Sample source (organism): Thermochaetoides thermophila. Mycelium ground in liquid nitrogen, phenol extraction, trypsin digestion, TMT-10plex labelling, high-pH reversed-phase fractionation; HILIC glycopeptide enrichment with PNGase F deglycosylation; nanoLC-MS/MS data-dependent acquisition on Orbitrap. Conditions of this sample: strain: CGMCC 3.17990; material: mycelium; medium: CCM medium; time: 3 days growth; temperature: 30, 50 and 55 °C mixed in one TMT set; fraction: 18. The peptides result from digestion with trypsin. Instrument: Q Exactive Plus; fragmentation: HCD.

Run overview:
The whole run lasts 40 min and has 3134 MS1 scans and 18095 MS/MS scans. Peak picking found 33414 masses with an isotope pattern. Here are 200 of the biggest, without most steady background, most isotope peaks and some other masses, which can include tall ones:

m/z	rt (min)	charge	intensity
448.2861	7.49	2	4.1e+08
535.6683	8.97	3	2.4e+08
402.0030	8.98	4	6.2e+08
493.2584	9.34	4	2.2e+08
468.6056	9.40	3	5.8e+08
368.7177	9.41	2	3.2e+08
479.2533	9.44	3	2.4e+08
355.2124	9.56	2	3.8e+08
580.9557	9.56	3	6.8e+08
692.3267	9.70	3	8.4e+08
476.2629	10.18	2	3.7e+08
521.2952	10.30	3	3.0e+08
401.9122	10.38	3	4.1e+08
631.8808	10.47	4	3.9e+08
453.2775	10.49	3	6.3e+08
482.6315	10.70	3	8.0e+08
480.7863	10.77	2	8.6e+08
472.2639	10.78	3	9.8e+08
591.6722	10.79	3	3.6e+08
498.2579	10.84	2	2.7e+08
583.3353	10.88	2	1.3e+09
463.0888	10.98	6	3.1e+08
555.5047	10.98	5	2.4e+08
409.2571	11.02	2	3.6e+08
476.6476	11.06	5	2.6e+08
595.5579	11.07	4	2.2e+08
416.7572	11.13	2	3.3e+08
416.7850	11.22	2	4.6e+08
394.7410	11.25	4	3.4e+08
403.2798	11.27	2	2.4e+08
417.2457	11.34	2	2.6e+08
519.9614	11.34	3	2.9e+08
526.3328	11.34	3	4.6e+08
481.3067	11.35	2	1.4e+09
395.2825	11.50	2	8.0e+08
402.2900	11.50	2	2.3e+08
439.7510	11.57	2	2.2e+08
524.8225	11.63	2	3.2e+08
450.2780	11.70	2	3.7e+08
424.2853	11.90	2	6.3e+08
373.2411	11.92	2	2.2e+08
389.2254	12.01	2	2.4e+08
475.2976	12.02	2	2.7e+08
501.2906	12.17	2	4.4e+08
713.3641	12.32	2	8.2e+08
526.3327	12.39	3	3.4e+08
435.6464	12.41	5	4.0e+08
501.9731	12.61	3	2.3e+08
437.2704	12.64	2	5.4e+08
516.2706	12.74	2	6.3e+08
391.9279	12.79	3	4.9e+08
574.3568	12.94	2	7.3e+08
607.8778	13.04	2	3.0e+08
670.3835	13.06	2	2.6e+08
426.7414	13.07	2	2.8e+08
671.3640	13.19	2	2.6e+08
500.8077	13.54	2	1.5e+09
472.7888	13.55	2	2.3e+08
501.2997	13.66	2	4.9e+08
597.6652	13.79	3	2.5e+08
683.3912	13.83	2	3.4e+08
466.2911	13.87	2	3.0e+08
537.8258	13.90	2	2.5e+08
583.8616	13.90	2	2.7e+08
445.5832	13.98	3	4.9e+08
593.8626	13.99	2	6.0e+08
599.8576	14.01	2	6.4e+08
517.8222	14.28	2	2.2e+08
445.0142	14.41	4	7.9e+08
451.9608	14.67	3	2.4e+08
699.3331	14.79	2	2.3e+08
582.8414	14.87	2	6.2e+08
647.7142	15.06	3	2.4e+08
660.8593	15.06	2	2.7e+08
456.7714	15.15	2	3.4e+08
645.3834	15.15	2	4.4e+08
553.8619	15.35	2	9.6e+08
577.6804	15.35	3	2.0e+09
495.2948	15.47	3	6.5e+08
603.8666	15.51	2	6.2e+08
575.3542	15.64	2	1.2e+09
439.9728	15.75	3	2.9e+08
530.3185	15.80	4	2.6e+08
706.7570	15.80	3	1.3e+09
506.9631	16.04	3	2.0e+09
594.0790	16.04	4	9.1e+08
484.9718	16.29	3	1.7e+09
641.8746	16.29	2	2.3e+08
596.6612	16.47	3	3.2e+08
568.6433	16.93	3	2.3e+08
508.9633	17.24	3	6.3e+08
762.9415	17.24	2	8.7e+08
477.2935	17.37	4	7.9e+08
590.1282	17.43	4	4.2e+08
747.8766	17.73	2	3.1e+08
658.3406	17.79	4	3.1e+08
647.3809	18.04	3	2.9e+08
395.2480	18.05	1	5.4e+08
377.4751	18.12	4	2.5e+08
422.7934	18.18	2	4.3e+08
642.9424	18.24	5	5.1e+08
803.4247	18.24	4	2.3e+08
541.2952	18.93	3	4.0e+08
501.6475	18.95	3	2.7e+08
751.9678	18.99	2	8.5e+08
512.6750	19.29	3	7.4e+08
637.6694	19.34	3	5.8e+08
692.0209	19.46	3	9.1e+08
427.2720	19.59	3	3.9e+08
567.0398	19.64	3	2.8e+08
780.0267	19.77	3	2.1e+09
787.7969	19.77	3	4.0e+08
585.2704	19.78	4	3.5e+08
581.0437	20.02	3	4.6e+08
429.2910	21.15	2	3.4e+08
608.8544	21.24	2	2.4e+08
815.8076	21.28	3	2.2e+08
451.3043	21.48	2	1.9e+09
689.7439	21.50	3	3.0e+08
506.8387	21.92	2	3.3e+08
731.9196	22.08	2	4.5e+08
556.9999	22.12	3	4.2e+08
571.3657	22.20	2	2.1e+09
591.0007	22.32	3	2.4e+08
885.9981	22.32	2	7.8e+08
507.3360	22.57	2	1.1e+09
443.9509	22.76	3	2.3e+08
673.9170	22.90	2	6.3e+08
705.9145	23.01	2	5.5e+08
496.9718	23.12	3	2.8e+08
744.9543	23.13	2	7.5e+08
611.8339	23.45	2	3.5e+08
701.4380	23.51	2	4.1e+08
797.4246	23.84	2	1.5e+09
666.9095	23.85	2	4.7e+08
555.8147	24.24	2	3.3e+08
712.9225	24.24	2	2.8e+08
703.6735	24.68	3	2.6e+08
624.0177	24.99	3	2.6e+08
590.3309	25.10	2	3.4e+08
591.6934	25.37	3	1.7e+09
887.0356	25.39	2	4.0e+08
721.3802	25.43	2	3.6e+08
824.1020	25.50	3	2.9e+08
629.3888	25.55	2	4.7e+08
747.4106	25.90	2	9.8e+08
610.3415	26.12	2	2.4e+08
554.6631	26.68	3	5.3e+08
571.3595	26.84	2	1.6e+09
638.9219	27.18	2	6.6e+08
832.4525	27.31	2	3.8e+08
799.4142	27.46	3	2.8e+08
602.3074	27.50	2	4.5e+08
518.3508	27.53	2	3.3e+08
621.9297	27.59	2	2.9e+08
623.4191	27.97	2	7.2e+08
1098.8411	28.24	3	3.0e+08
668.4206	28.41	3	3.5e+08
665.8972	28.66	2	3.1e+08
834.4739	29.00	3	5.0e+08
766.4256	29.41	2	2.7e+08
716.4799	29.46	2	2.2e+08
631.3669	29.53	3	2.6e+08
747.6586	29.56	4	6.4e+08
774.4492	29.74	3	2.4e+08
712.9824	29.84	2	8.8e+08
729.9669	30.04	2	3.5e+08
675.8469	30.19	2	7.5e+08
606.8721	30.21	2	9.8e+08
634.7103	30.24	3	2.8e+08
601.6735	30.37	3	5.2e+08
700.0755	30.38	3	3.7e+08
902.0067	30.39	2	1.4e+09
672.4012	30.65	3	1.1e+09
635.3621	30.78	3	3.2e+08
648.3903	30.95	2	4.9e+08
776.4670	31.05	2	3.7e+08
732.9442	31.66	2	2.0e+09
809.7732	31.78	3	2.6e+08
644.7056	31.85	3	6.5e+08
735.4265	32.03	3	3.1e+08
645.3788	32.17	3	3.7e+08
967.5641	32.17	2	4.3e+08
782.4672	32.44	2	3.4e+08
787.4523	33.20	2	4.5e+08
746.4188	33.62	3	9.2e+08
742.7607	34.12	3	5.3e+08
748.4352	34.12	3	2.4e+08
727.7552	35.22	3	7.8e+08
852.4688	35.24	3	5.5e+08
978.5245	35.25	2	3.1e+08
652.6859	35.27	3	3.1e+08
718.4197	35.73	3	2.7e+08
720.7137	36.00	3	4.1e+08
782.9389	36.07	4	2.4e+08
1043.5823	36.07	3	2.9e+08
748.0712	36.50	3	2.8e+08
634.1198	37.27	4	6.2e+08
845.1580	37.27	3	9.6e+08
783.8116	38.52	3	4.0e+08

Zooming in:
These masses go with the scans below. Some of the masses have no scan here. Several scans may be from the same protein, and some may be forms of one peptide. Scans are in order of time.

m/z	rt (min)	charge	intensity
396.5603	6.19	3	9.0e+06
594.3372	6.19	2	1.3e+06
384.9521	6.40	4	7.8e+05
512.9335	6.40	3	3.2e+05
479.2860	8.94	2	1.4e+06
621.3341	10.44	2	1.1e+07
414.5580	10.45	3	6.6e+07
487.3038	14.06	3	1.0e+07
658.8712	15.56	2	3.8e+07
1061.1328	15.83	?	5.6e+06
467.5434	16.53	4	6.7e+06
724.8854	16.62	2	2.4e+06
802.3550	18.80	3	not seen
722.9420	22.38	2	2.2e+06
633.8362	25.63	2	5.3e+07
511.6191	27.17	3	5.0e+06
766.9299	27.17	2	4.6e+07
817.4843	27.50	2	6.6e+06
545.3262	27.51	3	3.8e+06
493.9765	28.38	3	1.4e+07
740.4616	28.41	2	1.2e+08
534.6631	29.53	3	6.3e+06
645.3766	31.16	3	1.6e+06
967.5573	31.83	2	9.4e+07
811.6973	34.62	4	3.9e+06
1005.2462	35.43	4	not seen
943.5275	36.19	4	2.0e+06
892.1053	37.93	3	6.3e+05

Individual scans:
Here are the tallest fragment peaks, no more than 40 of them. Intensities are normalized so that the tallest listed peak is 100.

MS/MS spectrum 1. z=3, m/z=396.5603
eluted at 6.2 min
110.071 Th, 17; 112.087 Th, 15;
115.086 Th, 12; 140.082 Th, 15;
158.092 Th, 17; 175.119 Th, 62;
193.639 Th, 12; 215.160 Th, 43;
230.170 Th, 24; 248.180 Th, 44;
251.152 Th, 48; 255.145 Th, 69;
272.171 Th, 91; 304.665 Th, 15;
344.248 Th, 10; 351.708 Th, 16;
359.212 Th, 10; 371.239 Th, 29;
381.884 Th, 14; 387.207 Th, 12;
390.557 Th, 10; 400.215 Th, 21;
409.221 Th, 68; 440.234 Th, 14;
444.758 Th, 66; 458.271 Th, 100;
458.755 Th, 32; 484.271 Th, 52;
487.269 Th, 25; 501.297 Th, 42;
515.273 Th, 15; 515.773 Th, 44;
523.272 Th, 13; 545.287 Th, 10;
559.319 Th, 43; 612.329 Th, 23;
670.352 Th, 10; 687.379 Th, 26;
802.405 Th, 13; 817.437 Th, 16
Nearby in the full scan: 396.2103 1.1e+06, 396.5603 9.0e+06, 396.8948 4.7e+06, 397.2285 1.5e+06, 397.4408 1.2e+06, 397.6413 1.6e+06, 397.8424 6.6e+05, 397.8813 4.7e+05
Peak identities:
* 458.271 = y4
* 272.171 = y2
* 255.145 = y2-NH3
* 409.221 = b5++
* 175.119 = y1
* 484.271 = b2-NH3
* 251.152 = b2++
* 559.319 = y5
* 501.297 = b2
* 458.755 = b6++
* 371.239 = y3
* 687.379 = y6
* 230.170 = cleaved tag
* 612.329 = b3-NH3
* 400.215 = b5-H2O++
* 158.092 = y1-NH3
* 817.437 = b5
* 112.087 = immonium R-NH3
* 802.405 = y7
* 193.639 = b1++
* 390.557 = p-H2O+++
* 670.352 = y6-NH3
Suggested sequence: [TMT6plex]-RDQTSVPR [99%]
From: Alpha,alpha-trehalose phosphate synthase subunit-like protein (CTHT_0055710, G0SC30, Chaetomium thermophilum)

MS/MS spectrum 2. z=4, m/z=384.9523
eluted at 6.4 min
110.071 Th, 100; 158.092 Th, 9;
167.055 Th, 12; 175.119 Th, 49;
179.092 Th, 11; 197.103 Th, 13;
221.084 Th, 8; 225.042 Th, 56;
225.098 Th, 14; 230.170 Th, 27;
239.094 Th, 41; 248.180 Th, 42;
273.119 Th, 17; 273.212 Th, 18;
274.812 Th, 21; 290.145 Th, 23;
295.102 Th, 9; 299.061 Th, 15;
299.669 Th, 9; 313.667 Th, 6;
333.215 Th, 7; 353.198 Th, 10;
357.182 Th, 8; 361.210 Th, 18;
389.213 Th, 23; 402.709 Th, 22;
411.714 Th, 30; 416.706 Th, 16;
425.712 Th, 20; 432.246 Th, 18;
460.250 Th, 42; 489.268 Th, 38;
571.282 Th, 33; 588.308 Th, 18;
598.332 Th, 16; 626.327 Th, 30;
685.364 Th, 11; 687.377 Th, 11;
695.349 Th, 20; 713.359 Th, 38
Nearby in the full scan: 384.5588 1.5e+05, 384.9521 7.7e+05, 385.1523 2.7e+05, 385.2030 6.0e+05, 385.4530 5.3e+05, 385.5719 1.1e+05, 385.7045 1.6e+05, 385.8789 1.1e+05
Peak identities:
* 110.071 = immonium H
* 175.119 = y1
* 460.250 = y4
* 713.359 = b5
* 489.268 = b3
* 571.282 = y5-NH3
* 626.327 = b4
* 230.170 = cleaved tag
* 290.145 = y2
* 389.213 = y3
* 695.349 = b5-H2O
* 425.712 = b6++
* 588.308 = y5
* 361.210 = b1
* 432.246 = b2
* 273.119 = y2-NH3
* 598.332 = a4
* 416.706 = b6-H2O++
* 225.098 = int. HS
* 197.103 = int. HS-CO
* 685.364 = a5
* 687.377 = y6
* 158.092 = y1-NH3
* 357.182 = b5++
* 333.215 = a1
* 313.667 = b4++
Suggested sequence: [TMT6plex]-MAGHSHVQAVDR [99%]
From: Zn(2)-C6 fungal-type domain-containing protein (CTHT_0031690, G0S4N9, Chaetomium thermophilum)

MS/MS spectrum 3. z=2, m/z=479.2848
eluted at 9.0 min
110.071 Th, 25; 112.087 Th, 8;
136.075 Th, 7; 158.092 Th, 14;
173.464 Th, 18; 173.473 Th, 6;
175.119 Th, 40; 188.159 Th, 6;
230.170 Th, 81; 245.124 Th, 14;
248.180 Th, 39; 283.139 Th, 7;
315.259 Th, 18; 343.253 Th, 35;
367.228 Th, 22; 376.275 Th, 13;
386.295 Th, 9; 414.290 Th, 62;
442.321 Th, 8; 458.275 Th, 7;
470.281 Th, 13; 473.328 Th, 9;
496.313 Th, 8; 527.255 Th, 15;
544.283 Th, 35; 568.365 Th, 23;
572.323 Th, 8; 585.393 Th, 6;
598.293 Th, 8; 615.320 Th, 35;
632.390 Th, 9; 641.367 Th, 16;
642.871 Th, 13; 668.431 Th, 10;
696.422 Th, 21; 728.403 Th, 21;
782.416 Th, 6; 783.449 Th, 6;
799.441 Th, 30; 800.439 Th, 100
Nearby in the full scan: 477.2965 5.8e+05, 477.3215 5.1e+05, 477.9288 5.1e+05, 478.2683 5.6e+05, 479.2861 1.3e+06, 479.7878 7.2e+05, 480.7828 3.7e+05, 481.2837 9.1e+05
Peak identities:
* 230.170 = cleaved tag
* 414.290 = b2
* 175.119 = y1
* 615.320 = y6
* 343.253 = b1
* 544.283 = y5
* 568.365 = b4
* 696.422 = b5
* 315.259 = a1
* 527.255 = y5-NH3
* 158.092 = y1-NH3
* 245.124 = y2-NH3
* 470.281 = p-H2O++
* 668.431 = a5
* 386.295 = a2
* 598.293 = y6-NH3
* 112.087 = immonium R-NH3
* 283.139 = int. PGQ
* 783.449 = b6
Suggested sequence: [TMT6plex]-LAPGQSR [99%]
From: Beta-glucosidase cel3A (CTHT_0064940, G0SG40, Chaetomium thermophilum)

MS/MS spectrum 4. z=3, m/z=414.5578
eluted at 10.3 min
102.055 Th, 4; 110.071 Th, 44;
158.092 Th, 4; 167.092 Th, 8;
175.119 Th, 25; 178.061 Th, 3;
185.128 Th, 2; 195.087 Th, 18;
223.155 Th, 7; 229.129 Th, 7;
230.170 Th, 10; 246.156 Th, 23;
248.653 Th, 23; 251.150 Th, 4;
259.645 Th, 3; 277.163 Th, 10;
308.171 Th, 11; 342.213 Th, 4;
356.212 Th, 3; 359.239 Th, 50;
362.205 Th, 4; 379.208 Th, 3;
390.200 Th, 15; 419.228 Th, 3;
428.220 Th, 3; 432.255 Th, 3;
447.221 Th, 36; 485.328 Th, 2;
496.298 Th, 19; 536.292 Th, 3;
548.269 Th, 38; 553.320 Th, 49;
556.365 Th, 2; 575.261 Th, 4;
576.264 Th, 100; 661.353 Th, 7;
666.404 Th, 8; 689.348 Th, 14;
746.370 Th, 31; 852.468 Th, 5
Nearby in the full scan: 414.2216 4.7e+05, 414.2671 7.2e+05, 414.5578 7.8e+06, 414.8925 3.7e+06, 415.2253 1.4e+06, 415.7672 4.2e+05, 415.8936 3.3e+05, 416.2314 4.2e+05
Peak identities:
* 576.264 = b3
* 359.239 = y3
* 553.320 = y5
* 110.071 = immonium H
* 548.269 = a3
* 447.221 = b2
* 746.370 = b5
* 175.119 = y1
* 248.653 = y4++
* 246.156 = y2
* 496.298 = y4
* 195.087 = int. GH
* 390.200 = b1
* 689.348 = b4
* 308.171 = int. IGH
* 277.163 = y5++
* 230.170 = cleaved tag
* 666.404 = y6
* 167.092 = int. GH-CO
* 661.353 = a4
* 223.155 = int. HI-CO
* 229.129 = y2-NH3
* 852.468 = y8
* 251.150 = int. HI
* 362.205 = a1
* 158.092 = y1-NH3
* 102.055 = immonium E
* 342.213 = y3-NH3
* 536.292 = y5-NH3
* 419.228 = a2
* 379.208 = int. GHIA
* 185.128 = int. IA
Suggested sequence: [TMT6plex]-C[Carbamidomethyl]GEIGHIAR [99%]
From: DNA-binding protein hexbp-like protein (CTHT_0063610, G0SEG0, Chaetomium thermophilum)

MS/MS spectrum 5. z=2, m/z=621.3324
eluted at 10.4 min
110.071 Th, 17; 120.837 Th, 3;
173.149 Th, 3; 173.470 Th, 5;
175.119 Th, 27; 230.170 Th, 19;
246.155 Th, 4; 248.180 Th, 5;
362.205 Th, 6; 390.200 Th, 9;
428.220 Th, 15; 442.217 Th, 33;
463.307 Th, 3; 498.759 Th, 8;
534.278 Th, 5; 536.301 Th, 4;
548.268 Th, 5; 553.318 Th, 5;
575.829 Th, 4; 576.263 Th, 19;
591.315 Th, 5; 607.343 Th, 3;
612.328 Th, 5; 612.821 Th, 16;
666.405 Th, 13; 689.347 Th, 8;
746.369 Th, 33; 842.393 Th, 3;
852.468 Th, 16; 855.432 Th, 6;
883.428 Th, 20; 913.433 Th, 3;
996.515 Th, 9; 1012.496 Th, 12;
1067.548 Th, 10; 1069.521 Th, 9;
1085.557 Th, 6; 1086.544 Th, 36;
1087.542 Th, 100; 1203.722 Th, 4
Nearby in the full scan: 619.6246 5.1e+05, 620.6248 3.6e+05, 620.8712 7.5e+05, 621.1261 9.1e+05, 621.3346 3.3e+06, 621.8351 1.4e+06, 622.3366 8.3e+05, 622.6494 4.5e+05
Same neutral mass as scan 4, in a different charge state and at about the same time. Recurring here: that scan's b3, b4, b5, y1, y2, y5, y6 and y8.
Peak identities:
* 442.217 = b6++
* 746.369 = b5
* 175.119 = y1
* 883.428 = b6
* 230.170 = cleaved tag
* 576.263 = b3
* 110.071 = immonium H
* 852.468 = y8
* 612.821 = p-NH3++
* 666.405 = y6
* 1067.548 = b8
* 996.515 = b7
* 390.200 = b1
* 689.347 = b4
* 498.759 = b7++
* 362.205 = a1
* 855.432 = a6
* 553.318 = y5
* 548.268 = a3
* 612.328 = p-H2O++
* 534.278 = b8++
* 246.155 = y2
Suggested sequence: [TMT6plex]-C[Carbamidomethyl]GEIGHIAR [99%]
From: DNA-binding protein hexbp-like protein (CTHT_0063610, G0SEG0, Chaetomium thermophilum)

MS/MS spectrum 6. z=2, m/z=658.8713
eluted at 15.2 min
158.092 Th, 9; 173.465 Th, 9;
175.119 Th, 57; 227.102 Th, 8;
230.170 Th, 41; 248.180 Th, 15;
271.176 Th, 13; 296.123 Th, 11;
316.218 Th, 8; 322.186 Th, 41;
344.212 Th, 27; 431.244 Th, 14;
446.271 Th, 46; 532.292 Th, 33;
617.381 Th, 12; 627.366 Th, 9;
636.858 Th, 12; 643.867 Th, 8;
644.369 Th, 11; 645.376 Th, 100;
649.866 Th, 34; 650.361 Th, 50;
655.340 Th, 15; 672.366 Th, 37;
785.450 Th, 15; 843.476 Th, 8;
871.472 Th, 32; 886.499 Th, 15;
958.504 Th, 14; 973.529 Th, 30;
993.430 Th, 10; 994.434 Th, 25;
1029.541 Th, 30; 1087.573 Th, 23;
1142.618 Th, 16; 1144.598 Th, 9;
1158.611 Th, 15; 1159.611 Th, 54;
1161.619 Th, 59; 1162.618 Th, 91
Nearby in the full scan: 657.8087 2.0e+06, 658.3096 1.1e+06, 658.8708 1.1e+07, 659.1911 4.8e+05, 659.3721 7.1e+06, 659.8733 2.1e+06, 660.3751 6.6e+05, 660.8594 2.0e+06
Peak identities:
* 645.376 = b4
* 175.119 = y1
* 650.361 = p-NH3++
* 446.271 = y4
* 230.170 = cleaved tag
* 672.366 = y6
* 649.866 = p-H2O++
* 532.292 = b3
* 871.472 = b6
* 1029.541 = b8
* 973.529 = y9
* 344.212 = b1
* 1142.618 = b9
* 886.499 = y8
* 785.450 = y7
* 655.340 = y6-NH3
* 431.244 = b2
* 958.504 = b7
* 271.176 = y2-NH3
* 617.381 = a4
* 627.366 = b4-H2O
* 158.092 = y1-NH3
* 227.102 = int. PE
* 316.218 = a1
* 843.476 = a6
Suggested sequence: [TMT6plex]-NSTLPESALR [99%]
From: Putative bifunctional purine biosynthesis protein (CTHT_0057880, G0SCN7, Chaetomium thermophilum)

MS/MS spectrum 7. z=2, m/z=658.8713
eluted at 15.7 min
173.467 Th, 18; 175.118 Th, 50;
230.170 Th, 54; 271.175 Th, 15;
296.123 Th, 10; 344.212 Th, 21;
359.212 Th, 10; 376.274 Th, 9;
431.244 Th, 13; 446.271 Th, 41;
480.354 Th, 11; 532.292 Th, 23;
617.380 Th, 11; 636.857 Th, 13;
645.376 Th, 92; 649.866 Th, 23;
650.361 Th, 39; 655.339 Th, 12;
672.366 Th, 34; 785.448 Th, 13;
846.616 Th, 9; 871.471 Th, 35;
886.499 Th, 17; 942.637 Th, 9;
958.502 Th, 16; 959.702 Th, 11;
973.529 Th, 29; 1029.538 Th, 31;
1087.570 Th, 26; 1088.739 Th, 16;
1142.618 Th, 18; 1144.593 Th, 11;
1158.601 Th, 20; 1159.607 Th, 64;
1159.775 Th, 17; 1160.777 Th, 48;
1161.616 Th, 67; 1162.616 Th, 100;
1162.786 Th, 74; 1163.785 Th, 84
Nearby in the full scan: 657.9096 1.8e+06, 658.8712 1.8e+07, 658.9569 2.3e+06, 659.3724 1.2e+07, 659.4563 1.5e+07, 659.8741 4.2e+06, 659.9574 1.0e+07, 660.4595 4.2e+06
The same precursor as scan 6. Shared peaks include that scan's b8, b9, y1, y4, y6, y7, y8 and y9.
Peak identities:
* 645.376 = b4
* 230.170 = cleaved tag
* 175.118 = y1
* 446.271 = y4
* 650.361 = p-NH3++
* 871.471 = b6
* 672.366 = y6
* 1029.538 = b8
* 973.529 = y9
* 532.292 = b3
* 649.866 = p-H2O++
* 344.212 = b1
* 1142.618 = b9
* 886.499 = y8
* 958.502 = b7
* 271.175 = y2-NH3
* 431.244 = b2
* 785.448 = y7
* 655.339 = y6-NH3
* 617.380 = a4
Suggested sequence: [TMT6plex]-NSTLPESALR [99%]
From: Putative bifunctional purine biosynthesis protein (CTHT_0057880, G0SCN7, Chaetomium thermophilum)

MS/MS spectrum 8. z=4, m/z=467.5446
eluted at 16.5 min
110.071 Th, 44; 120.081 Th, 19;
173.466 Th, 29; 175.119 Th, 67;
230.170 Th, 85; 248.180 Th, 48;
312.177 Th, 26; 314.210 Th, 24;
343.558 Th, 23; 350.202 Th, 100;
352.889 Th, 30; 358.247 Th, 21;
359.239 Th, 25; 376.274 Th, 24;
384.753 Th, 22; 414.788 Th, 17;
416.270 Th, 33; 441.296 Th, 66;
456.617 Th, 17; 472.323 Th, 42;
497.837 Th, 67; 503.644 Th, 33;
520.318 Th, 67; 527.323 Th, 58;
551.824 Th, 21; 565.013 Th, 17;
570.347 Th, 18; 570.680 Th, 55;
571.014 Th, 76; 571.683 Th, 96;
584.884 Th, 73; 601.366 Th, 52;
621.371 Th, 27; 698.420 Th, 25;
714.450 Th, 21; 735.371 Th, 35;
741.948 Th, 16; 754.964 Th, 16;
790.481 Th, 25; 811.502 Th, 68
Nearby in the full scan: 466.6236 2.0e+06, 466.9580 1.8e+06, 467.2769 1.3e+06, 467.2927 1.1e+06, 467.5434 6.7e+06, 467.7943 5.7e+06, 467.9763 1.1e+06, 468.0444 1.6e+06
Peak identities:
* 350.202 = b4++
* 230.170 = cleaved tag
* 584.884 = y8++
* 811.502 = y7
* 175.119 = y1
* 520.318 = b5-NH3++
* 527.323 = b10+++
* 601.366 = y5
* 472.323 = y4
* 503.644 = b9+++
* 352.889 = b5+++
* 698.420 = b8++
* 790.481 = b10++
* 359.239 = y3
* 714.450 = y6
* 570.347 = int. DK[TMT6plex]P
* 565.013 = b11+++
* 754.964 = b9++
Suggested sequence: [TMT6plex]-RPTDK[TMT6plex]PIEIAIR [99%]
From: Uncharacterized protein (CTHT_0058190, G0SCR8, Chaetomium thermophilum)

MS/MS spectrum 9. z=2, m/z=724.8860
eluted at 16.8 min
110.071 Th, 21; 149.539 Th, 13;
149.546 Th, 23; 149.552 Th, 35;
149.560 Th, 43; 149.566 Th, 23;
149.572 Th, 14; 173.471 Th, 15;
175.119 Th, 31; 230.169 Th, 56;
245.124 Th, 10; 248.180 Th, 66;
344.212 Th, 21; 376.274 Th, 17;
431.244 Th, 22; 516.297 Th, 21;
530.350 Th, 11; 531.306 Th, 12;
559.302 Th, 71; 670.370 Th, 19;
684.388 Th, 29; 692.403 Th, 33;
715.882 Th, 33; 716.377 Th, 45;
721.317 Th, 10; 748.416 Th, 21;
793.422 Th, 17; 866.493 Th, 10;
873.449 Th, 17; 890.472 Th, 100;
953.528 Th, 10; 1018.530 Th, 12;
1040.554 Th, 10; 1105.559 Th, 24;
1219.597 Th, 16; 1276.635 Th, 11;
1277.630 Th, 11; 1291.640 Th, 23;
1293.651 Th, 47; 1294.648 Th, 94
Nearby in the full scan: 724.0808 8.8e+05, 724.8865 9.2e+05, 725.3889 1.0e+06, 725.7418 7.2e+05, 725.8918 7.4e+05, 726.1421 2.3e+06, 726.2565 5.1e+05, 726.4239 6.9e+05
Peak identities:
* 890.472 = y8
* 559.302 = b3
* 230.169 = cleaved tag
* 716.377 = p-NH3++
* 715.882 = p-H2O++
* 175.119 = y1
* 1105.559 = y10
* 431.244 = b2
* 344.212 = b1
* 793.422 = y7
* 873.449 = y8-NH3
* 531.306 = a3
* 1018.530 = y9
* 866.493 = b6
* 953.528 = b7
* 1040.554 = b8
* 245.124 = y2-NH3
Suggested sequence: [TMT6plex]-NSQPPLSSFSR [99%]
From: alpha-glucosidase (CTHT_0031850, G0S4V9, Chaetomium thermophilum)

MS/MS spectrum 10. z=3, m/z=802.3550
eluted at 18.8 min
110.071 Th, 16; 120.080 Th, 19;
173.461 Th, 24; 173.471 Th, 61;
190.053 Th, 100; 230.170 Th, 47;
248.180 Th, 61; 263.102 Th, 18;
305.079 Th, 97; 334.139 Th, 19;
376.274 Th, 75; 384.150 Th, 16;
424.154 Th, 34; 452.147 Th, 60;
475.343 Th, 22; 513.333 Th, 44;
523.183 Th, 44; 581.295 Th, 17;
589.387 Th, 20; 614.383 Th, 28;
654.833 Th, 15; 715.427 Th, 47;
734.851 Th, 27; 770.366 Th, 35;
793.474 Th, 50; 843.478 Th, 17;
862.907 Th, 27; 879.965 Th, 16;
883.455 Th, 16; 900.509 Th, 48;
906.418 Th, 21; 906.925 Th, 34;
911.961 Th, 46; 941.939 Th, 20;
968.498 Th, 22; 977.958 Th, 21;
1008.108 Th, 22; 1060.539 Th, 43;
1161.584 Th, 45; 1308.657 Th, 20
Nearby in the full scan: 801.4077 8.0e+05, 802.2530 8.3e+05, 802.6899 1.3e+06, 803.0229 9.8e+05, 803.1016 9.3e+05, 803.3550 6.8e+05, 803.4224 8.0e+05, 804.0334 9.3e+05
Peak identities:
* 190.053 = b1
* 305.079 = b2
* 376.274 = y1
* 452.147 = b3
* 900.509 = y6
* 230.170 = cleaved tag
* 715.427 = y4
* 1161.584 = y8
* 523.183 = b4
* 513.333 = y2
* 1060.539 = y7
* 770.366 = y11++
* 424.154 = a3
* 906.925 = y14++ M+1
* 614.383 = y3
* 734.851 = y10++
* 862.907 = y13++
* 906.418 = y14++
* 1308.657 = y9
* 941.939 = y15++
* 334.139 = int. DFA
* 120.080 = immonium F
* 263.102 = int. DF
* 843.478 = y5
* 581.295 = y8++
* 110.071 = immonium H
* 654.833 = y9++
Suggested sequence: [Acetyl]-M[Oxidation]DFAASGQAC[Carbamidomethyl]FTC[Carbamidomethyl]GQTTHK[TMT6plex] [99%]
From: DNA-binding protein hexbp-like protein (CTHT_0063610, G0SEG0, Chaetomium thermophilum)

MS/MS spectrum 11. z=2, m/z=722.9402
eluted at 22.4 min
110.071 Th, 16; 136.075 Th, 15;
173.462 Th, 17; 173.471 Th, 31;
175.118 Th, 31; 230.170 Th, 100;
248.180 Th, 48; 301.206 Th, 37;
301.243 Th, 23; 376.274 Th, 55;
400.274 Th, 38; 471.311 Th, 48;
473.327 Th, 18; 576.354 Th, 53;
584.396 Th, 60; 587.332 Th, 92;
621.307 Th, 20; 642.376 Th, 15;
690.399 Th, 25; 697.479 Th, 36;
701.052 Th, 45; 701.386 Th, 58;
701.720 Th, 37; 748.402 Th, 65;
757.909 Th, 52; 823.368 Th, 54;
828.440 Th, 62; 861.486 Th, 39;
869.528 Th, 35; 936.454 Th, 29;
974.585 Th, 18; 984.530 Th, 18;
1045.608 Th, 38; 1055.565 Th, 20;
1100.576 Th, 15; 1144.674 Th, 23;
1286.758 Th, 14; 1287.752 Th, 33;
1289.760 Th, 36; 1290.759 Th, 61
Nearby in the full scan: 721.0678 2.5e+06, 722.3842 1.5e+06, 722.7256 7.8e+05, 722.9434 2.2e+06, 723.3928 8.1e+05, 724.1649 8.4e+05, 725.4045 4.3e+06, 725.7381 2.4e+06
Peak identities:
* 230.170 = cleaved tag
* 748.402 = y5
* 584.396 = b4
* 376.274 = y1
* 576.354 = y3
* 471.311 = b3
* 861.486 = y6
* 1045.608 = y8
* 400.274 = b2
* 301.206 = b1
* 697.479 = b5
* 869.528 = b7
* 1144.674 = y9
Suggested sequence: [TMT6plex]-AVALIGDAEK[TMT6plex] [99%]
From: Uncharacterized protein (CTHT_0020240, G0S3A0, Chaetomium thermophilum)

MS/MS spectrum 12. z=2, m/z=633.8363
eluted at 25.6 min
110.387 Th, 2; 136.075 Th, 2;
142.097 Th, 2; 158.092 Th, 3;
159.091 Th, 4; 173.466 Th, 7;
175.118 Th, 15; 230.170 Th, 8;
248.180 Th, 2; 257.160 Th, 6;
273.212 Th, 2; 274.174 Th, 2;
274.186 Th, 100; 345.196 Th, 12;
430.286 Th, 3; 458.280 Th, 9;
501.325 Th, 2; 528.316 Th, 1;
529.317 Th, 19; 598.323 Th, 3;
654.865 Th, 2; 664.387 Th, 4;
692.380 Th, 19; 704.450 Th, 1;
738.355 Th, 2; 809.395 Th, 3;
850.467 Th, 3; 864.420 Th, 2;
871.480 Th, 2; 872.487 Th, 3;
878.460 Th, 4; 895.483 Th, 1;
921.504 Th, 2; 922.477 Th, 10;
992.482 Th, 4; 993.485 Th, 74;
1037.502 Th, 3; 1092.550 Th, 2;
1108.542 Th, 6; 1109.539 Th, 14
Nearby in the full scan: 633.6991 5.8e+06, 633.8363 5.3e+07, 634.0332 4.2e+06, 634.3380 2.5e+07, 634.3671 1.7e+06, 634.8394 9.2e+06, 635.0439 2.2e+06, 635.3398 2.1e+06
Peak identities:
* 274.186 = y2
* 993.485 = b6
* 529.317 = b3
* 692.380 = b4
* 175.118 = y1
* 345.196 = b1
* 922.477 = y7
* 458.280 = b2
* 230.170 = cleaved tag
* 257.160 = y2-NH3
* 878.460 = b5
* 159.091 = immonium W
* 664.387 = a4
* 430.286 = a2
* 809.395 = y6
* 158.092 = y1-NH3
* 850.467 = a5
* 1092.550 = b7
* 136.075 = immonium Y
* 738.355 = y5
* 501.325 = a3
Suggested sequence: [TMT6plex]-DLAYWDVR [99%]
From: Beta-glucosidase cel3A (CTHT_0064940, G0SG40, Chaetomium thermophilum)

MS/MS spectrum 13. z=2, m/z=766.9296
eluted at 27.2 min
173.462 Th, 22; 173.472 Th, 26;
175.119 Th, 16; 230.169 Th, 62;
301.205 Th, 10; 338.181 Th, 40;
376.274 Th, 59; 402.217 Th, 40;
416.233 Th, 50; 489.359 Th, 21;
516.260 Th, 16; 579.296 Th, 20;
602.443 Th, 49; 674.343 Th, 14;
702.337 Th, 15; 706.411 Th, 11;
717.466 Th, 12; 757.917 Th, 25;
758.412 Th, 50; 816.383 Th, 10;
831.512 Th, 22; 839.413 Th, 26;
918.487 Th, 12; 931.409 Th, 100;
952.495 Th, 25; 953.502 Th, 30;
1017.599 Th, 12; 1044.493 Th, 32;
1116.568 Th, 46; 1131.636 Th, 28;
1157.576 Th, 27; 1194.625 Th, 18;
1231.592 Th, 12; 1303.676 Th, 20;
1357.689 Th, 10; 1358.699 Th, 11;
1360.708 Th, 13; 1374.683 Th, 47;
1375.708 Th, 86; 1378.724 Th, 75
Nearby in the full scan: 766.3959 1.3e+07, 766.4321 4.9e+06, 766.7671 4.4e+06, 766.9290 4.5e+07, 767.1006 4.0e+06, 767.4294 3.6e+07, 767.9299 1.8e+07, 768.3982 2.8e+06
Peak identities:
* 931.409 = b6
* 230.169 = cleaved tag
* 376.274 = y1
* 758.412 = p-NH3++
* 602.443 = y3
* 402.217 = b2
* 1044.493 = b7
* 1131.636 = y7
* 1157.576 = b8
* 757.917 = p-H2O++
* 831.512 = y5
* 489.359 = y2
* 516.260 = b3
* 702.337 = b4
* 674.343 = a4
* 1017.599 = y6
* 717.466 = y4
* 816.383 = b5
Suggested sequence: [TMT6plex]-GDNWNDLLK[TMT6plex] [99%]
From: Eukaryotic translation initiation factor 4E-like protein (CTHT_0058450, G0SCU4, Chaetomium thermophilum)

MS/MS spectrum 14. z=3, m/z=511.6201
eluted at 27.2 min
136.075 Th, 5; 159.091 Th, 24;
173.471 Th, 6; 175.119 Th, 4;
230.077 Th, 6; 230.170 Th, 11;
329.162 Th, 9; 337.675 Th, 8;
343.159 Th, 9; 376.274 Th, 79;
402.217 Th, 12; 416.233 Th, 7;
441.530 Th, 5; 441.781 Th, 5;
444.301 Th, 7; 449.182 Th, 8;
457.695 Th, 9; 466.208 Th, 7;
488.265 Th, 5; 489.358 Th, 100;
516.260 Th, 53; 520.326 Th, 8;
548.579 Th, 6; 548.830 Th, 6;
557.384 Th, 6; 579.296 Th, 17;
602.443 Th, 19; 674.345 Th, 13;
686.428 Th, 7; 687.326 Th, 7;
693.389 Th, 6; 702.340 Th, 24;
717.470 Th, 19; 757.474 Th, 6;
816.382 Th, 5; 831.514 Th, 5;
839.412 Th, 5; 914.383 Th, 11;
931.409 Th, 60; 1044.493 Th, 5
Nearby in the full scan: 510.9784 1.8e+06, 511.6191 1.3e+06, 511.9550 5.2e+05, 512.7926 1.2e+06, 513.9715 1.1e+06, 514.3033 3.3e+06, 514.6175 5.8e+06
The same neutral mass as scan 13, in a different charge state and at about the same time. Shared peaks include that scan's b5, b6, b7, y1, y2, y3, y4 and y5.
Peak identities:
* 489.358 = y2
* 376.274 = y1
* 931.409 = b6
* 516.260 = b3
* 702.340 = b4
* 159.091 = immonium W
* 717.470 = y4
* 602.443 = y3
* 674.345 = a4
* 402.217 = b2
* 230.170 = cleaved tag
* 914.383 = b6-NH3
* 343.159 = int. NDL
* 230.077 = int. DN
* 831.514 = y5
* 816.382 = b5
* 488.265 = a3
* 1044.493 = b7
Suggested sequence: [TMT6plex]-GDNWNDLLK[TMT6plex] [99%]
From: Eukaryotic translation initiation factor 4E-like protein (CTHT_0058450, G0SCU4, Chaetomium thermophilum)

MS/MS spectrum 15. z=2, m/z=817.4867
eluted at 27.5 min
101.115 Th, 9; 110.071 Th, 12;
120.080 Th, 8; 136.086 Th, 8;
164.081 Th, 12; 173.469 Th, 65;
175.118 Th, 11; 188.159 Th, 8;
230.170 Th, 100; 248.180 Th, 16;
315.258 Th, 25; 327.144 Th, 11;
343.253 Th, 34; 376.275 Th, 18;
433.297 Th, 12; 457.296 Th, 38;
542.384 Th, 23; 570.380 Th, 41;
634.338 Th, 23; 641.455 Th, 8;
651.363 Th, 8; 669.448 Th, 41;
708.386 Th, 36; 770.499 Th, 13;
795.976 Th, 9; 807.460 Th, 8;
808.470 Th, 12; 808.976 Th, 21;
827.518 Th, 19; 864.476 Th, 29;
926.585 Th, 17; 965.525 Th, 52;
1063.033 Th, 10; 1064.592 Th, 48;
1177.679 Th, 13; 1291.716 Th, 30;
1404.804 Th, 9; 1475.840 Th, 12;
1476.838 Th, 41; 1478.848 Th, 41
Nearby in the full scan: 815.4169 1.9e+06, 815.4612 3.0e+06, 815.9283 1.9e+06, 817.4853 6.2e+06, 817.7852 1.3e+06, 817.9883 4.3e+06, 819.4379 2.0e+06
Peak identities:
* 230.170 = cleaved tag
* 965.525 = y7
* 1064.592 = y8
* 570.380 = b3
* 669.448 = b4
* 457.296 = b2
* 708.386 = y4
* 343.253 = b1
* 1291.716 = y10
* 864.476 = y6
* 315.258 = a1
* 542.384 = a3
* 634.338 = y3-NH3
* 808.976 = p-NH3++
* 827.518 = b6
* 376.275 = y1
* 926.585 = b7
* 1177.679 = y9
* 770.499 = b5
* 433.297 = y2
* 641.455 = a4
* 807.460 = y5
* 651.363 = y3
Suggested sequence: [TMT6plex]-INIVTGVGW[Dioxidation]GK[TMT6plex] [90%]
From: Beta-glucosidase cel3A (CTHT_0064940, G0SG40, Chaetomium thermophilum)

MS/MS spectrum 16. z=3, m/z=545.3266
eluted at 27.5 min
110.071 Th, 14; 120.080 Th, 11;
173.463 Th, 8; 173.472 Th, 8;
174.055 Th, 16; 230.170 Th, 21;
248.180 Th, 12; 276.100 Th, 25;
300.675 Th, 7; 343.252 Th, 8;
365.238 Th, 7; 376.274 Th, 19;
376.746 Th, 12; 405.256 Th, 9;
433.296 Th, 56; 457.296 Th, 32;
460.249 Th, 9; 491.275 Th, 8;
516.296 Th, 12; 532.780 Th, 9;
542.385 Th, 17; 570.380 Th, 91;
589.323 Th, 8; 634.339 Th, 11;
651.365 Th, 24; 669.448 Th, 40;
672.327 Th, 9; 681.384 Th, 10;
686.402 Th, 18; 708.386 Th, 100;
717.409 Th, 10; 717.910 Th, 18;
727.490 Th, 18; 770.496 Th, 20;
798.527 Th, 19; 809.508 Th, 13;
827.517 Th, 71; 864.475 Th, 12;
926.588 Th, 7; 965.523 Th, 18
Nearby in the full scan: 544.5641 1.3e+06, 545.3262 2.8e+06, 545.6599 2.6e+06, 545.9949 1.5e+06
Same neutral mass as scan 15, in a different charge state and at about the same time. The peaks in common include that scan's b6, b7, y1, y2, y3, y4, y6 and y7.
Peak identities:
* 708.386 = y4
* 570.380 = b3
* 827.517 = b6
* 433.296 = y2
* 669.448 = b4
* 457.296 = b2
* 651.365 = y3
* 230.170 = cleaved tag
* 770.496 = b5
* 376.274 = y1
* 965.523 = y7
* 542.385 = a3
* 809.508 = b6-H2O
* 864.475 = y6
* 634.339 = y3-NH3
* 343.252 = b1
* 926.588 = b7
Suggested sequence: [TMT6plex]-INIVTGVGW[Dioxidation]GK[TMT6plex] [90%]
From: Beta-glucosidase cel3A (CTHT_0064940, G0SG40, Chaetomium thermophilum)

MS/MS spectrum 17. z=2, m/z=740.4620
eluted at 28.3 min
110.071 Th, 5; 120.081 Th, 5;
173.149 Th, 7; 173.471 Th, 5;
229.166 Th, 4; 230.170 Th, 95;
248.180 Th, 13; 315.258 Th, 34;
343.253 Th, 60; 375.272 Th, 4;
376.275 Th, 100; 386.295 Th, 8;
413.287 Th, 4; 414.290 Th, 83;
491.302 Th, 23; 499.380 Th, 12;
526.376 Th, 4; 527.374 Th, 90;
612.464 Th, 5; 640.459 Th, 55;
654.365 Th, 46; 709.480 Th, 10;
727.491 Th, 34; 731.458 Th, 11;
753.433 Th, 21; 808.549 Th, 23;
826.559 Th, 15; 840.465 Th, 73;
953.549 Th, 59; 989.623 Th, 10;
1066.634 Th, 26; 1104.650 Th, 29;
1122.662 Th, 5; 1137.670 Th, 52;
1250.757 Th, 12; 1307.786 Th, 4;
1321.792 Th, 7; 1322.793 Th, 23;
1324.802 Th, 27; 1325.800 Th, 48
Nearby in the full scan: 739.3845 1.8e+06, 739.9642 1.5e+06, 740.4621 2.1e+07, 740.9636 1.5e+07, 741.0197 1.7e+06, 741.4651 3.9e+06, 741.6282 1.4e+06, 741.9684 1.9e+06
Peak identities:
* 376.275 = y1
* 230.170 = cleaved tag
* 527.374 = b3
* 414.290 = b2
* 840.465 = y5
* 343.253 = b1
* 953.549 = y6
* 640.459 = b4
* 1137.670 = y8
* 654.365 = y3
* 727.491 = b5
* 315.258 = a1
* 1104.650 = b8
* 1066.634 = y7
* 491.302 = y2
* 808.549 = b6-H2O
* 753.433 = y4
* 826.559 = b6
* 499.380 = a3
* 731.458 = p-H2O++
* 989.623 = b7
* 709.480 = b5-H2O
* 386.295 = a2
* 612.464 = a4
Suggested sequence: [TMT6plex]-IAIISVYDK[TMT6plex] [99%]
From: Putative bifunctional purine biosynthesis protein (CTHT_0057880, G0SCN7, Chaetomium thermophilum)

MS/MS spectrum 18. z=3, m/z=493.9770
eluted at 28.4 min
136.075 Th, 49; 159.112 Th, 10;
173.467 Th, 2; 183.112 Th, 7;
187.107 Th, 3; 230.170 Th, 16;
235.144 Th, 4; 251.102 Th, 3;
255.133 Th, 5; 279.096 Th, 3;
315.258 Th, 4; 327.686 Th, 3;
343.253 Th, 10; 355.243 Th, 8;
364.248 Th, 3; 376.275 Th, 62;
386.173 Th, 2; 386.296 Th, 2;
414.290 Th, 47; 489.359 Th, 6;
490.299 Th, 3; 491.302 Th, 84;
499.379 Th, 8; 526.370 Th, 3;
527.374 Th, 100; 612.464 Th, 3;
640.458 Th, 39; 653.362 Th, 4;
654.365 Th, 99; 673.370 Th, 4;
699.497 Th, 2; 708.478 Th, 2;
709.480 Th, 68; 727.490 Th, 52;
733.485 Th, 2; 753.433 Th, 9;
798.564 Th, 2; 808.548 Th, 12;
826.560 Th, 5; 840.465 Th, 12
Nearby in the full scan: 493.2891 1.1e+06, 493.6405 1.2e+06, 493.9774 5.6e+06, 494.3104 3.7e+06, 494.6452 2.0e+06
The same neutral mass as scan 17, in a different charge state and at about the same time. The peaks in common include that scan's b4, b5, b6, y1, y2, y3, y4 and y5.
Peak identities:
* 527.374 = b3
* 654.365 = y3
* 491.302 = y2
* 709.480 = b5-H2O
* 376.275 = y1
* 727.490 = b5
* 136.075 = immonium Y
* 414.290 = b2
* 640.458 = b4
* 230.170 = cleaved tag
* 808.548 = b6-H2O
* 840.465 = y5
* 343.253 = b1
* 159.112 = int. SV-CO
* 753.433 = y4
* 499.379 = a3
* 826.560 = b6
* 315.258 = a1
* 327.686 = y3++
* 279.096 = int. YD
* 251.102 = int. YD-CO
* 612.464 = a4
* 187.107 = int. SV
* 699.497 = a5
* 798.564 = a6
* 386.296 = a2
Suggested sequence: [TMT6plex]-IAIISVYDK[TMT6plex] [99%]
From: Putative bifunctional purine biosynthesis protein (CTHT_0057880, G0SCN7, Chaetomium thermophilum)

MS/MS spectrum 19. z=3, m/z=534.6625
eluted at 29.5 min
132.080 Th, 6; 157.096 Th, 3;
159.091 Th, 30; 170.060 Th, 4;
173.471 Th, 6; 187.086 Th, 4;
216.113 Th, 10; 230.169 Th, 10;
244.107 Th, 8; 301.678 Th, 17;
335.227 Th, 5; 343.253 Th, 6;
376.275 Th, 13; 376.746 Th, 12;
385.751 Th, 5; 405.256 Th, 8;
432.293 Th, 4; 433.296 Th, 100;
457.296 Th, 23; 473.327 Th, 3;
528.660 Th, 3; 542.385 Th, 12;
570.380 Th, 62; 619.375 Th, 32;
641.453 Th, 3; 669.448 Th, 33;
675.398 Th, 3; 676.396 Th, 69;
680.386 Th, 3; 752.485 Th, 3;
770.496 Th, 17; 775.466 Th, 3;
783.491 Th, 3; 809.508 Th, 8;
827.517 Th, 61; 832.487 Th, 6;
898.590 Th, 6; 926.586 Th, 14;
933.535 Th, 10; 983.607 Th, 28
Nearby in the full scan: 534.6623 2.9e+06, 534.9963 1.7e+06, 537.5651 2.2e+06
Against scan 16, the neutral mass is about 31.99 Da lighter. Shared peaks include that scan's b2, b3, b4, b5, b6, b7, y1 and y2. Moved by the same mass: that scan's y3 to 619.375, y4 to 676.396, y6 to 832.487, y7 to 933.535.
Peak identities:
* 433.296 = y2
* 676.396 = y4
* 570.380 = b3
* 827.517 = b6
* 669.448 = b4
* 619.375 = y3
* 159.091 = immonium W
* 983.607 = b8
* 457.296 = b2
* 301.678 = y3-NH3++
* 770.496 = b5
* 926.586 = b7
* 376.275 = y1
* 542.385 = a3
* 230.169 = cleaved tag
* 933.535 = y7
* 216.113 = int. GW-CO
* 809.508 = b6-H2O
* 244.107 = int. GW
* 898.590 = a7
* 832.487 = y6
* 343.253 = b1
* 775.466 = y5
* 752.485 = b5-H2O
* 641.453 = a4
* 157.096 = int. GV
* 528.660 = p-H2O+++
Suggested sequence: [TMT6plex]-INIVTGVGWGK[TMT6plex] [99%]
From: Beta-glucosidase cel3A (CTHT_0064940, G0SG40, Chaetomium thermophilum)

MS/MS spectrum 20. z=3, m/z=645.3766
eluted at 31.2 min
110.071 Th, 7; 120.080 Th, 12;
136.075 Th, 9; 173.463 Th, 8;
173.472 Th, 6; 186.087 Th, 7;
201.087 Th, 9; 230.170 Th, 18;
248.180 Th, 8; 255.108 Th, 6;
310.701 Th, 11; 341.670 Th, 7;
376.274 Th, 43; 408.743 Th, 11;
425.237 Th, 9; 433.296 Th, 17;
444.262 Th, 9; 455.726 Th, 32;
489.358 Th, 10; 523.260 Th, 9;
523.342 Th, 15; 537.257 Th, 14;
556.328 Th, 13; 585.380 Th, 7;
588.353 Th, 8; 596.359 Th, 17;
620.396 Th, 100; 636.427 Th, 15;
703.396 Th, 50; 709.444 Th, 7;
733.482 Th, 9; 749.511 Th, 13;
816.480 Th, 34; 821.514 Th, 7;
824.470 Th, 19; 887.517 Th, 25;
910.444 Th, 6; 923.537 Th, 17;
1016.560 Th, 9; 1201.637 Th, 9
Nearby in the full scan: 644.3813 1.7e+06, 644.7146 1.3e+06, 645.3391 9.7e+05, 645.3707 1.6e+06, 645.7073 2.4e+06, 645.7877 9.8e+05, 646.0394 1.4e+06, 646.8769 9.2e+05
Peak identities:
* 620.396 = y3
* 703.396 = b5
* 376.274 = y1
* 816.480 = b6
* 887.517 = b7
* 230.170 = cleaved tag
* 523.342 = y2
* 556.328 = b4
* 120.080 = immonium F
* 310.701 = y3++
* 1201.637 = b10
* 733.482 = y4
* 1016.560 = b8
* 201.087 = int. AE
* 186.087 = int. GQ
Suggested sequence: [TMT6plex]-PASAFIAEGQLPFK[TMT6plex] [99%]
From: Putative bifunctional purine biosynthesis protein (CTHT_0057880, G0SCN7, Chaetomium thermophilum)

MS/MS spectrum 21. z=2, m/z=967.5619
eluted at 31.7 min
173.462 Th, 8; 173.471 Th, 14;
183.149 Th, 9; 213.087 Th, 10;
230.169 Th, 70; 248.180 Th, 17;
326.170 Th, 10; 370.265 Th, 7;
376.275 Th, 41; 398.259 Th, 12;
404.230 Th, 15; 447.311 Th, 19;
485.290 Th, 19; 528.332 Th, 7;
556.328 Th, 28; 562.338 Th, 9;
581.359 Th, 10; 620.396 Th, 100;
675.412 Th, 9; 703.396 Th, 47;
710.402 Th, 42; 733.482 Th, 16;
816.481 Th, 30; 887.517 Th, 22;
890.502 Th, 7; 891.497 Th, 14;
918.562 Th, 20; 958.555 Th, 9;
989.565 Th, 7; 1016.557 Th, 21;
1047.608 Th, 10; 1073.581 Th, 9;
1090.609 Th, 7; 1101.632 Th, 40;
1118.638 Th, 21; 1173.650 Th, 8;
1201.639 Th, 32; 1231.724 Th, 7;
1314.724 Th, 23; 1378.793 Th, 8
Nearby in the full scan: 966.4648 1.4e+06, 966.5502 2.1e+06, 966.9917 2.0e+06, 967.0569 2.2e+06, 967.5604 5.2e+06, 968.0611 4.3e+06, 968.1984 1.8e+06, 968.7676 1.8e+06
Same neutral mass as scan 20, at another charge. The peaks in common include scan 20's b5, b6, b7, b8, b10, y1, y3 and y4.
Peak identities:
* 620.396 = y3
* 230.169 = cleaved tag
* 703.396 = b5
* 376.275 = y1
* 1201.639 = b10
* 816.481 = b6
* 556.328 = b4
* 1314.724 = b11
* 887.517 = b7
* 1016.557 = b8
* 1118.638 = y8
* 918.562 = y6
* 485.290 = b3
* 733.482 = y4
* 398.259 = b2
* 1047.608 = y7
* 1073.581 = b9
* 958.555 = p-H2O++
* 1378.793 = y10
* 1173.650 = a10
* 528.332 = a4
* 1231.724 = y9
* 370.265 = a2
Suggested sequence: [TMT6plex]-PASAFIAEGQLPFK[TMT6plex] [99%]
From: Putative bifunctional purine biosynthesis protein (CTHT_0057880, G0SCN7, Chaetomium thermophilum)

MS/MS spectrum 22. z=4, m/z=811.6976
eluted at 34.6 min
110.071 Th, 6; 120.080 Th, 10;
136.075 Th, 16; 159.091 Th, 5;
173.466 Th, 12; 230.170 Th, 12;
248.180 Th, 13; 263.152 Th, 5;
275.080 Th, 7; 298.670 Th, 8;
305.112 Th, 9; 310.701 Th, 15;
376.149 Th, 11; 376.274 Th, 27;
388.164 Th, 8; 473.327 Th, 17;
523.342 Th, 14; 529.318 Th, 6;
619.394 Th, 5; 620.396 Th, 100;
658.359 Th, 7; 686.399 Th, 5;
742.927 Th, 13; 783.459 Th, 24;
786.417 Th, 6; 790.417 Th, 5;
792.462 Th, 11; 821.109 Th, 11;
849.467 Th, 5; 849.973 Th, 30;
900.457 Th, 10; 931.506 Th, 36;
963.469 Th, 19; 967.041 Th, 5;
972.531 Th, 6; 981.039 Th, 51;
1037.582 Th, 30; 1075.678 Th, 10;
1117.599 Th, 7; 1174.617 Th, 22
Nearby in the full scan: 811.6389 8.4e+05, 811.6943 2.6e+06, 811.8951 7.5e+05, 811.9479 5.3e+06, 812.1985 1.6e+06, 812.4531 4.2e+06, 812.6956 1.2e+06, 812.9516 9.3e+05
Peak identities:
* 620.396 = y3
* 981.039 = b13++
* 931.506 = b12++
* 849.973 = b11++
* 1037.582 = b14++
* 376.274 = y1
* 783.459 = y4
* 1174.617 = b16++
* 136.075 = immonium Y
* 310.701 = y3++
* 523.342 = y2
* 742.927 = b9++
* 230.170 = cleaved tag
* 792.462 = b10++
* 120.080 = immonium F
* 900.457 = b6
* 388.164 = int. IC[Carbamidomethyl]N
* 1117.599 = b15++
* 275.080 = int. C[Carbamidomethyl]N
* 658.359 = b4
* 786.417 = b5
* 529.318 = b3
* 972.531 = b13-NH3++
* 686.399 = int. NK[TMT6plex]VD
Suggested sequence: [TMT6plex]-DLAEQNINK[TMT6plex]VDYVIC[Carbamidomethyl]NLYPFK[TMT6plex] [99%]
From: Putative bifunctional purine biosynthesis protein (CTHT_0057880, G0SCN7, Chaetomium thermophilum)

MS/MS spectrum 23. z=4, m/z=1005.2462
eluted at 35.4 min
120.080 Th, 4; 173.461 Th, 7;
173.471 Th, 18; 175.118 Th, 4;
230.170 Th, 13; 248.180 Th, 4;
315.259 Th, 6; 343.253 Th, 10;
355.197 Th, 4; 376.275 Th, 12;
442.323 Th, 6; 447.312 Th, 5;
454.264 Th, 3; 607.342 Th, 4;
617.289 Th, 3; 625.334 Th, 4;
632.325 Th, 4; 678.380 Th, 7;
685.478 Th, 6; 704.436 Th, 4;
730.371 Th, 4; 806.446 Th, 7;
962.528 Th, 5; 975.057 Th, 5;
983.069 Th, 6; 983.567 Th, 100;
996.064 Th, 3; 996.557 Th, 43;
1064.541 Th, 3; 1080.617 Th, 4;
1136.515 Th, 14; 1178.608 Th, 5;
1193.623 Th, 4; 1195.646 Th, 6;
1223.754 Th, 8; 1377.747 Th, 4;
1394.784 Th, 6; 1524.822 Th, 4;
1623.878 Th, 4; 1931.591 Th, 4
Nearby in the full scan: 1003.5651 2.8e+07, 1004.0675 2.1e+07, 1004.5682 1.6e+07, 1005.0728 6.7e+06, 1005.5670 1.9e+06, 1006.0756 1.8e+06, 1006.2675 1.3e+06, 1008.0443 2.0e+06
Peak identities:
* 1136.515 = b8
* 230.170 = cleaved tag
* 376.275 = y1
* 678.380 = y4
* 962.528 = y7
* 447.312 = y2
* 1178.608 = y9
* 607.342 = y3
* 120.080 = immonium F
* 730.371 = b4
Suggested sequence: [TMT6plex]-NWEAFGSDPYLTGIAMSETIEGIQSEGVQAC[Carbamidomethyl]AK[TMT6plex] [90%]
From: Beta-glucosidase cel3A (CTHT_0064940, G0SG40, Chaetomium thermophilum)

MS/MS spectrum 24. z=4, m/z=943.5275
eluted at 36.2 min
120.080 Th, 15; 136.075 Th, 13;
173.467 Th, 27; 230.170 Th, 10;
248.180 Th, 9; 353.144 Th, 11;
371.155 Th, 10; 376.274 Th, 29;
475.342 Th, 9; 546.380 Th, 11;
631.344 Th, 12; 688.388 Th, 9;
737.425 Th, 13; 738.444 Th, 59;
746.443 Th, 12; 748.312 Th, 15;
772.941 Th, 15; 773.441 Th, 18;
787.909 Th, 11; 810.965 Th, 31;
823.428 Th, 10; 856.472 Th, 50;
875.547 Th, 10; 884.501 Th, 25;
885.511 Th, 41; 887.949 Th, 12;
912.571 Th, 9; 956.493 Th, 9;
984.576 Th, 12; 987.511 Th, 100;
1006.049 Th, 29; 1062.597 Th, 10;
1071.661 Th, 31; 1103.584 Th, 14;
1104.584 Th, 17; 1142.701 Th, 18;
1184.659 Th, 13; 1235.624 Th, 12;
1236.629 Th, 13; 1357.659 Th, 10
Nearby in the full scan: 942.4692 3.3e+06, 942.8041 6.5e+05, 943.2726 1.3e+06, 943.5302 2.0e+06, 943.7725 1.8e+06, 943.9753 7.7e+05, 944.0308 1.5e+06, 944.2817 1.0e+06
Peak identities:
* 810.965 = b10++
* 1071.661 = y8
* 376.274 = y1
* 1006.049 = b13++
* 884.501 = b11++
* 1142.701 = y9
* 120.080 = immonium F
* 136.075 = immonium Y
* 746.443 = b9++
* 546.380 = y3
* 875.547 = y6
* 230.170 = cleaved tag
* 1062.597 = b14++
* 475.342 = y2
Suggested sequence: [TMT6plex]-K[TMT6plex]VITFESVEEFWGIYNNIAPVSELAVK[TMT6plex] picked at isotope +1 [55%]; else [TMT6plex]-K[TMT6plex]VITFESVEEFWGIYN[Deamidated]NIAPVSELAVK[TMT6plex] [20%]; else [TMT6plex]-K[TMT6plex]VITFESVEEFWGIYNN[Deamidated]IAPVSELAVK[TMT6plex] [15%]
The extra dalton could be deamidation or an isotope peak.
From: Eukaryotic translation initiation factor 4E-like protein (CTHT_0058450, G0SCU4, Chaetomium thermophilum)

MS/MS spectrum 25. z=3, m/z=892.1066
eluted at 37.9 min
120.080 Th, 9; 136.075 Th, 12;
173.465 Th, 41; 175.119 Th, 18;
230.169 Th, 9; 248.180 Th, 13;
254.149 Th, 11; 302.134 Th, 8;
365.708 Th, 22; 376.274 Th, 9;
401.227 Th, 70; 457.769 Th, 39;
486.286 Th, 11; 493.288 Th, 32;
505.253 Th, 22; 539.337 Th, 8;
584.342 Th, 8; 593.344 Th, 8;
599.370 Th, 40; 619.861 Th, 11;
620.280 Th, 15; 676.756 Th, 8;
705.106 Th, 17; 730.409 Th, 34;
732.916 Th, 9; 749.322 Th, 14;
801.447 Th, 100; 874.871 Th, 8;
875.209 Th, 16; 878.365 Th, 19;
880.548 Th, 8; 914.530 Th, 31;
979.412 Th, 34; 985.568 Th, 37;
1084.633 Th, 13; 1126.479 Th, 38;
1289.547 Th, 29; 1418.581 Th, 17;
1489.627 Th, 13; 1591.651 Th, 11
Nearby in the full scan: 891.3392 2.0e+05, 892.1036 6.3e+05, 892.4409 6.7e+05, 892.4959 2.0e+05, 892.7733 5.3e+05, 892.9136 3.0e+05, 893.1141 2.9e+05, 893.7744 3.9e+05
Peak identities:
* 801.447 = b6
* 599.370 = b4
* 1126.479 = y9
* 985.568 = b8
* 979.412 = y8
* 730.409 = b5
* 914.530 = b7
* 1289.547 = y10
* 505.253 = y4
* 878.365 = y7
* 175.119 = y1
* 1418.581 = y11
* 620.280 = y5
* 749.322 = y6
* 1489.627 = y12
* 1084.633 = b9
* 136.075 = immonium Y
* 486.286 = b3
* 120.080 = immonium F
* 230.169 = cleaved tag
* 302.134 = y5-NH3++
Suggested sequence: [TMT6plex]-NAALMALAVTAEYFTEEDC[Carbamidomethyl]AVR [99%]
From: Protein kinase domain-containing protein (CTHT_0062760, G0SE77, Chaetomium thermophilum)

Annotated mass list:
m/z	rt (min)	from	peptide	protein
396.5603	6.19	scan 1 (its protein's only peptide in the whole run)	[TMT6plex]-RDQTSVPR	Alpha,alpha-trehalose phosphate synthase subunit-like protein (G0SC30) (rests on one peptide)
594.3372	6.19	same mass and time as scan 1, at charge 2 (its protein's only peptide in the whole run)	[TMT6plex]-RDQTSVPR	Alpha,alpha-trehalose phosphate synthase subunit-like protein (G0SC30) (rests on one peptide)
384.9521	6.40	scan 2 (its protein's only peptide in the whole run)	[TMT6plex]-MAGHSHVQAVDR	Zn(2)-C6 fungal-type domain-containing protein (G0S4N9) (rests on one peptide)
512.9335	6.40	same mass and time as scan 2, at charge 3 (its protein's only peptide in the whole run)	[TMT6plex]-MAGHSHVQAVDR	Zn(2)-C6 fungal-type domain-containing protein (G0S4N9) (rests on one peptide)
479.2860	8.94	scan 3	[TMT6plex]-LAPGQSR	Beta-glucosidase cel3A (G0SG40)
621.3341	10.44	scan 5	[TMT6plex]-C[Carbamidomethyl]GEIGHIAR	DNA-binding protein hexbp-like protein (G0SEG0)
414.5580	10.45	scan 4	[TMT6plex]-C[Carbamidomethyl]GEIGHIAR	DNA-binding protein hexbp-like protein (G0SEG0)
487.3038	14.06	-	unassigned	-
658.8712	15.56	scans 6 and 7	[TMT6plex]-NSTLPESALR	Putative bifunctional purine biosynthesis protein (G0SCN7)
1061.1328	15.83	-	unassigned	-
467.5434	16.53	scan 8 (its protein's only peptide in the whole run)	[TMT6plex]-RPTDK[TMT6plex]PIEIAIR	Uncharacterized protein (G0SCR8) (rests on one peptide)
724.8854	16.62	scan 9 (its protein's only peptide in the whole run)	[TMT6plex]-NSQPPLSSFSR	alpha-glucosidase (G0S4V9) (rests on one peptide)
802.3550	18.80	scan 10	[Acetyl]-M[Oxidation]DFAASGQAC[Carbamidomethyl]FTC[Carbamidomethyl]GQTTHK[TMT6plex]	DNA-binding protein hexbp-like protein (G0SEG0)
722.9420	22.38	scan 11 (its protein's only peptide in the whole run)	[TMT6plex]-AVALIGDAEK[TMT6plex]	Uncharacterized protein (G0S3A0) (rests on one peptide)
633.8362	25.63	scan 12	[TMT6plex]-DLAYWDVR	Beta-glucosidase cel3A (G0SG40)
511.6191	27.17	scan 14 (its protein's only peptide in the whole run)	[TMT6plex]-GDNWNDLLK[TMT6plex]	Eukaryotic translation initiation factor 4E-like protein (G0SCU4) (rests on one peptide)
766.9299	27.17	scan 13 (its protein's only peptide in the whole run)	[TMT6plex]-GDNWNDLLK[TMT6plex]	Eukaryotic translation initiation factor 4E-like protein (G0SCU4) (rests on one peptide)
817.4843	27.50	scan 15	[TMT6plex]-INIVTGVGW[Dioxidation]GK[TMT6plex]	Beta-glucosidase cel3A (G0SG40)
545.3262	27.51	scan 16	[TMT6plex]-INIVTGVGW[Dioxidation]GK[TMT6plex]	Beta-glucosidase cel3A (G0SG40)
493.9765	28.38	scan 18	[TMT6plex]-IAIISVYDK[TMT6plex]	Putative bifunctional purine biosynthesis protein (G0SCN7)
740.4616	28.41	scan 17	[TMT6plex]-IAIISVYDK[TMT6plex]	Putative bifunctional purine biosynthesis protein (G0SCN7)
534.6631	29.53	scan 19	[TMT6plex]-INIVTGVGWGK[TMT6plex]	Beta-glucosidase cel3A (G0SG40)
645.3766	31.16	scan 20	[TMT6plex]-PASAFIAEGQLPFK[TMT6plex]	Putative bifunctional purine biosynthesis protein (G0SCN7)
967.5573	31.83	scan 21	[TMT6plex]-PASAFIAEGQLPFK[TMT6plex]	Putative bifunctional purine biosynthesis protein (G0SCN7)
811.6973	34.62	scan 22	[TMT6plex]-DLAEQNINK[TMT6plex]VDYVIC[Carbamidomethyl]NLYPFK[TMT6plex]	Putative bifunctional purine biosynthesis protein (G0SCN7)
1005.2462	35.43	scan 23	[TMT6plex]-NWEAFGSDPYLTGIAMSETIEGIQSEGVQAC[Carbamidomethyl]AK[TMT6plex]	Beta-glucosidase cel3A (G0SG40)
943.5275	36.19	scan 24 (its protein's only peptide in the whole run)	[TMT6plex]-K[TMT6plex]VITFESVEEFWGIYNNIAPVSELAVK[TMT6plex] picked at isotope +1 (uncertain)	Eukaryotic translation initiation factor 4E-like protein (G0SCU4) (rests on one peptide)
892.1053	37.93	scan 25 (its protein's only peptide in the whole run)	[TMT6plex]-NAALMALAVTAEYFTEEDC[Carbamidomethyl]AVR	Protein kinase domain-containing protein (G0SE77) (rests on one peptide)

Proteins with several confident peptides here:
- Scans 3, 12, 15, 16, 19 and 23: 4 peptides of Beta-glucosidase cel3A (CTHT_0064940, G0SG40, Chaetomium thermophilum). These scans cover residues 56-66, 153-185, 681-687 and 697-704 of its 734 residues.
- Scans 4, 5 and 10: 2 peptides of DNA-binding protein hexbp-like protein (CTHT_0063610, G0SEG0, Chaetomium thermophilum). These scans cover residues 1-19 and 77-85 of its 165 residues.
- Scans 6, 7, 17, 18, 20, 21 and 22: 4 peptides of Putative bifunctional purine biosynthesis protein (CTHT_0057880, G0SCN7, Chaetomium thermophilum). These scans cover residues 6-14, 87-107, 214-227 and 407-416 of its 593 residues.
- Scans 13, 14 and 24: 2 peptides of Eukaryotic translation initiation factor 4E-like protein (CTHT_0058450, G0SCU4, Chaetomium thermophilum). These scans cover residues 65-100 of its 250 residues.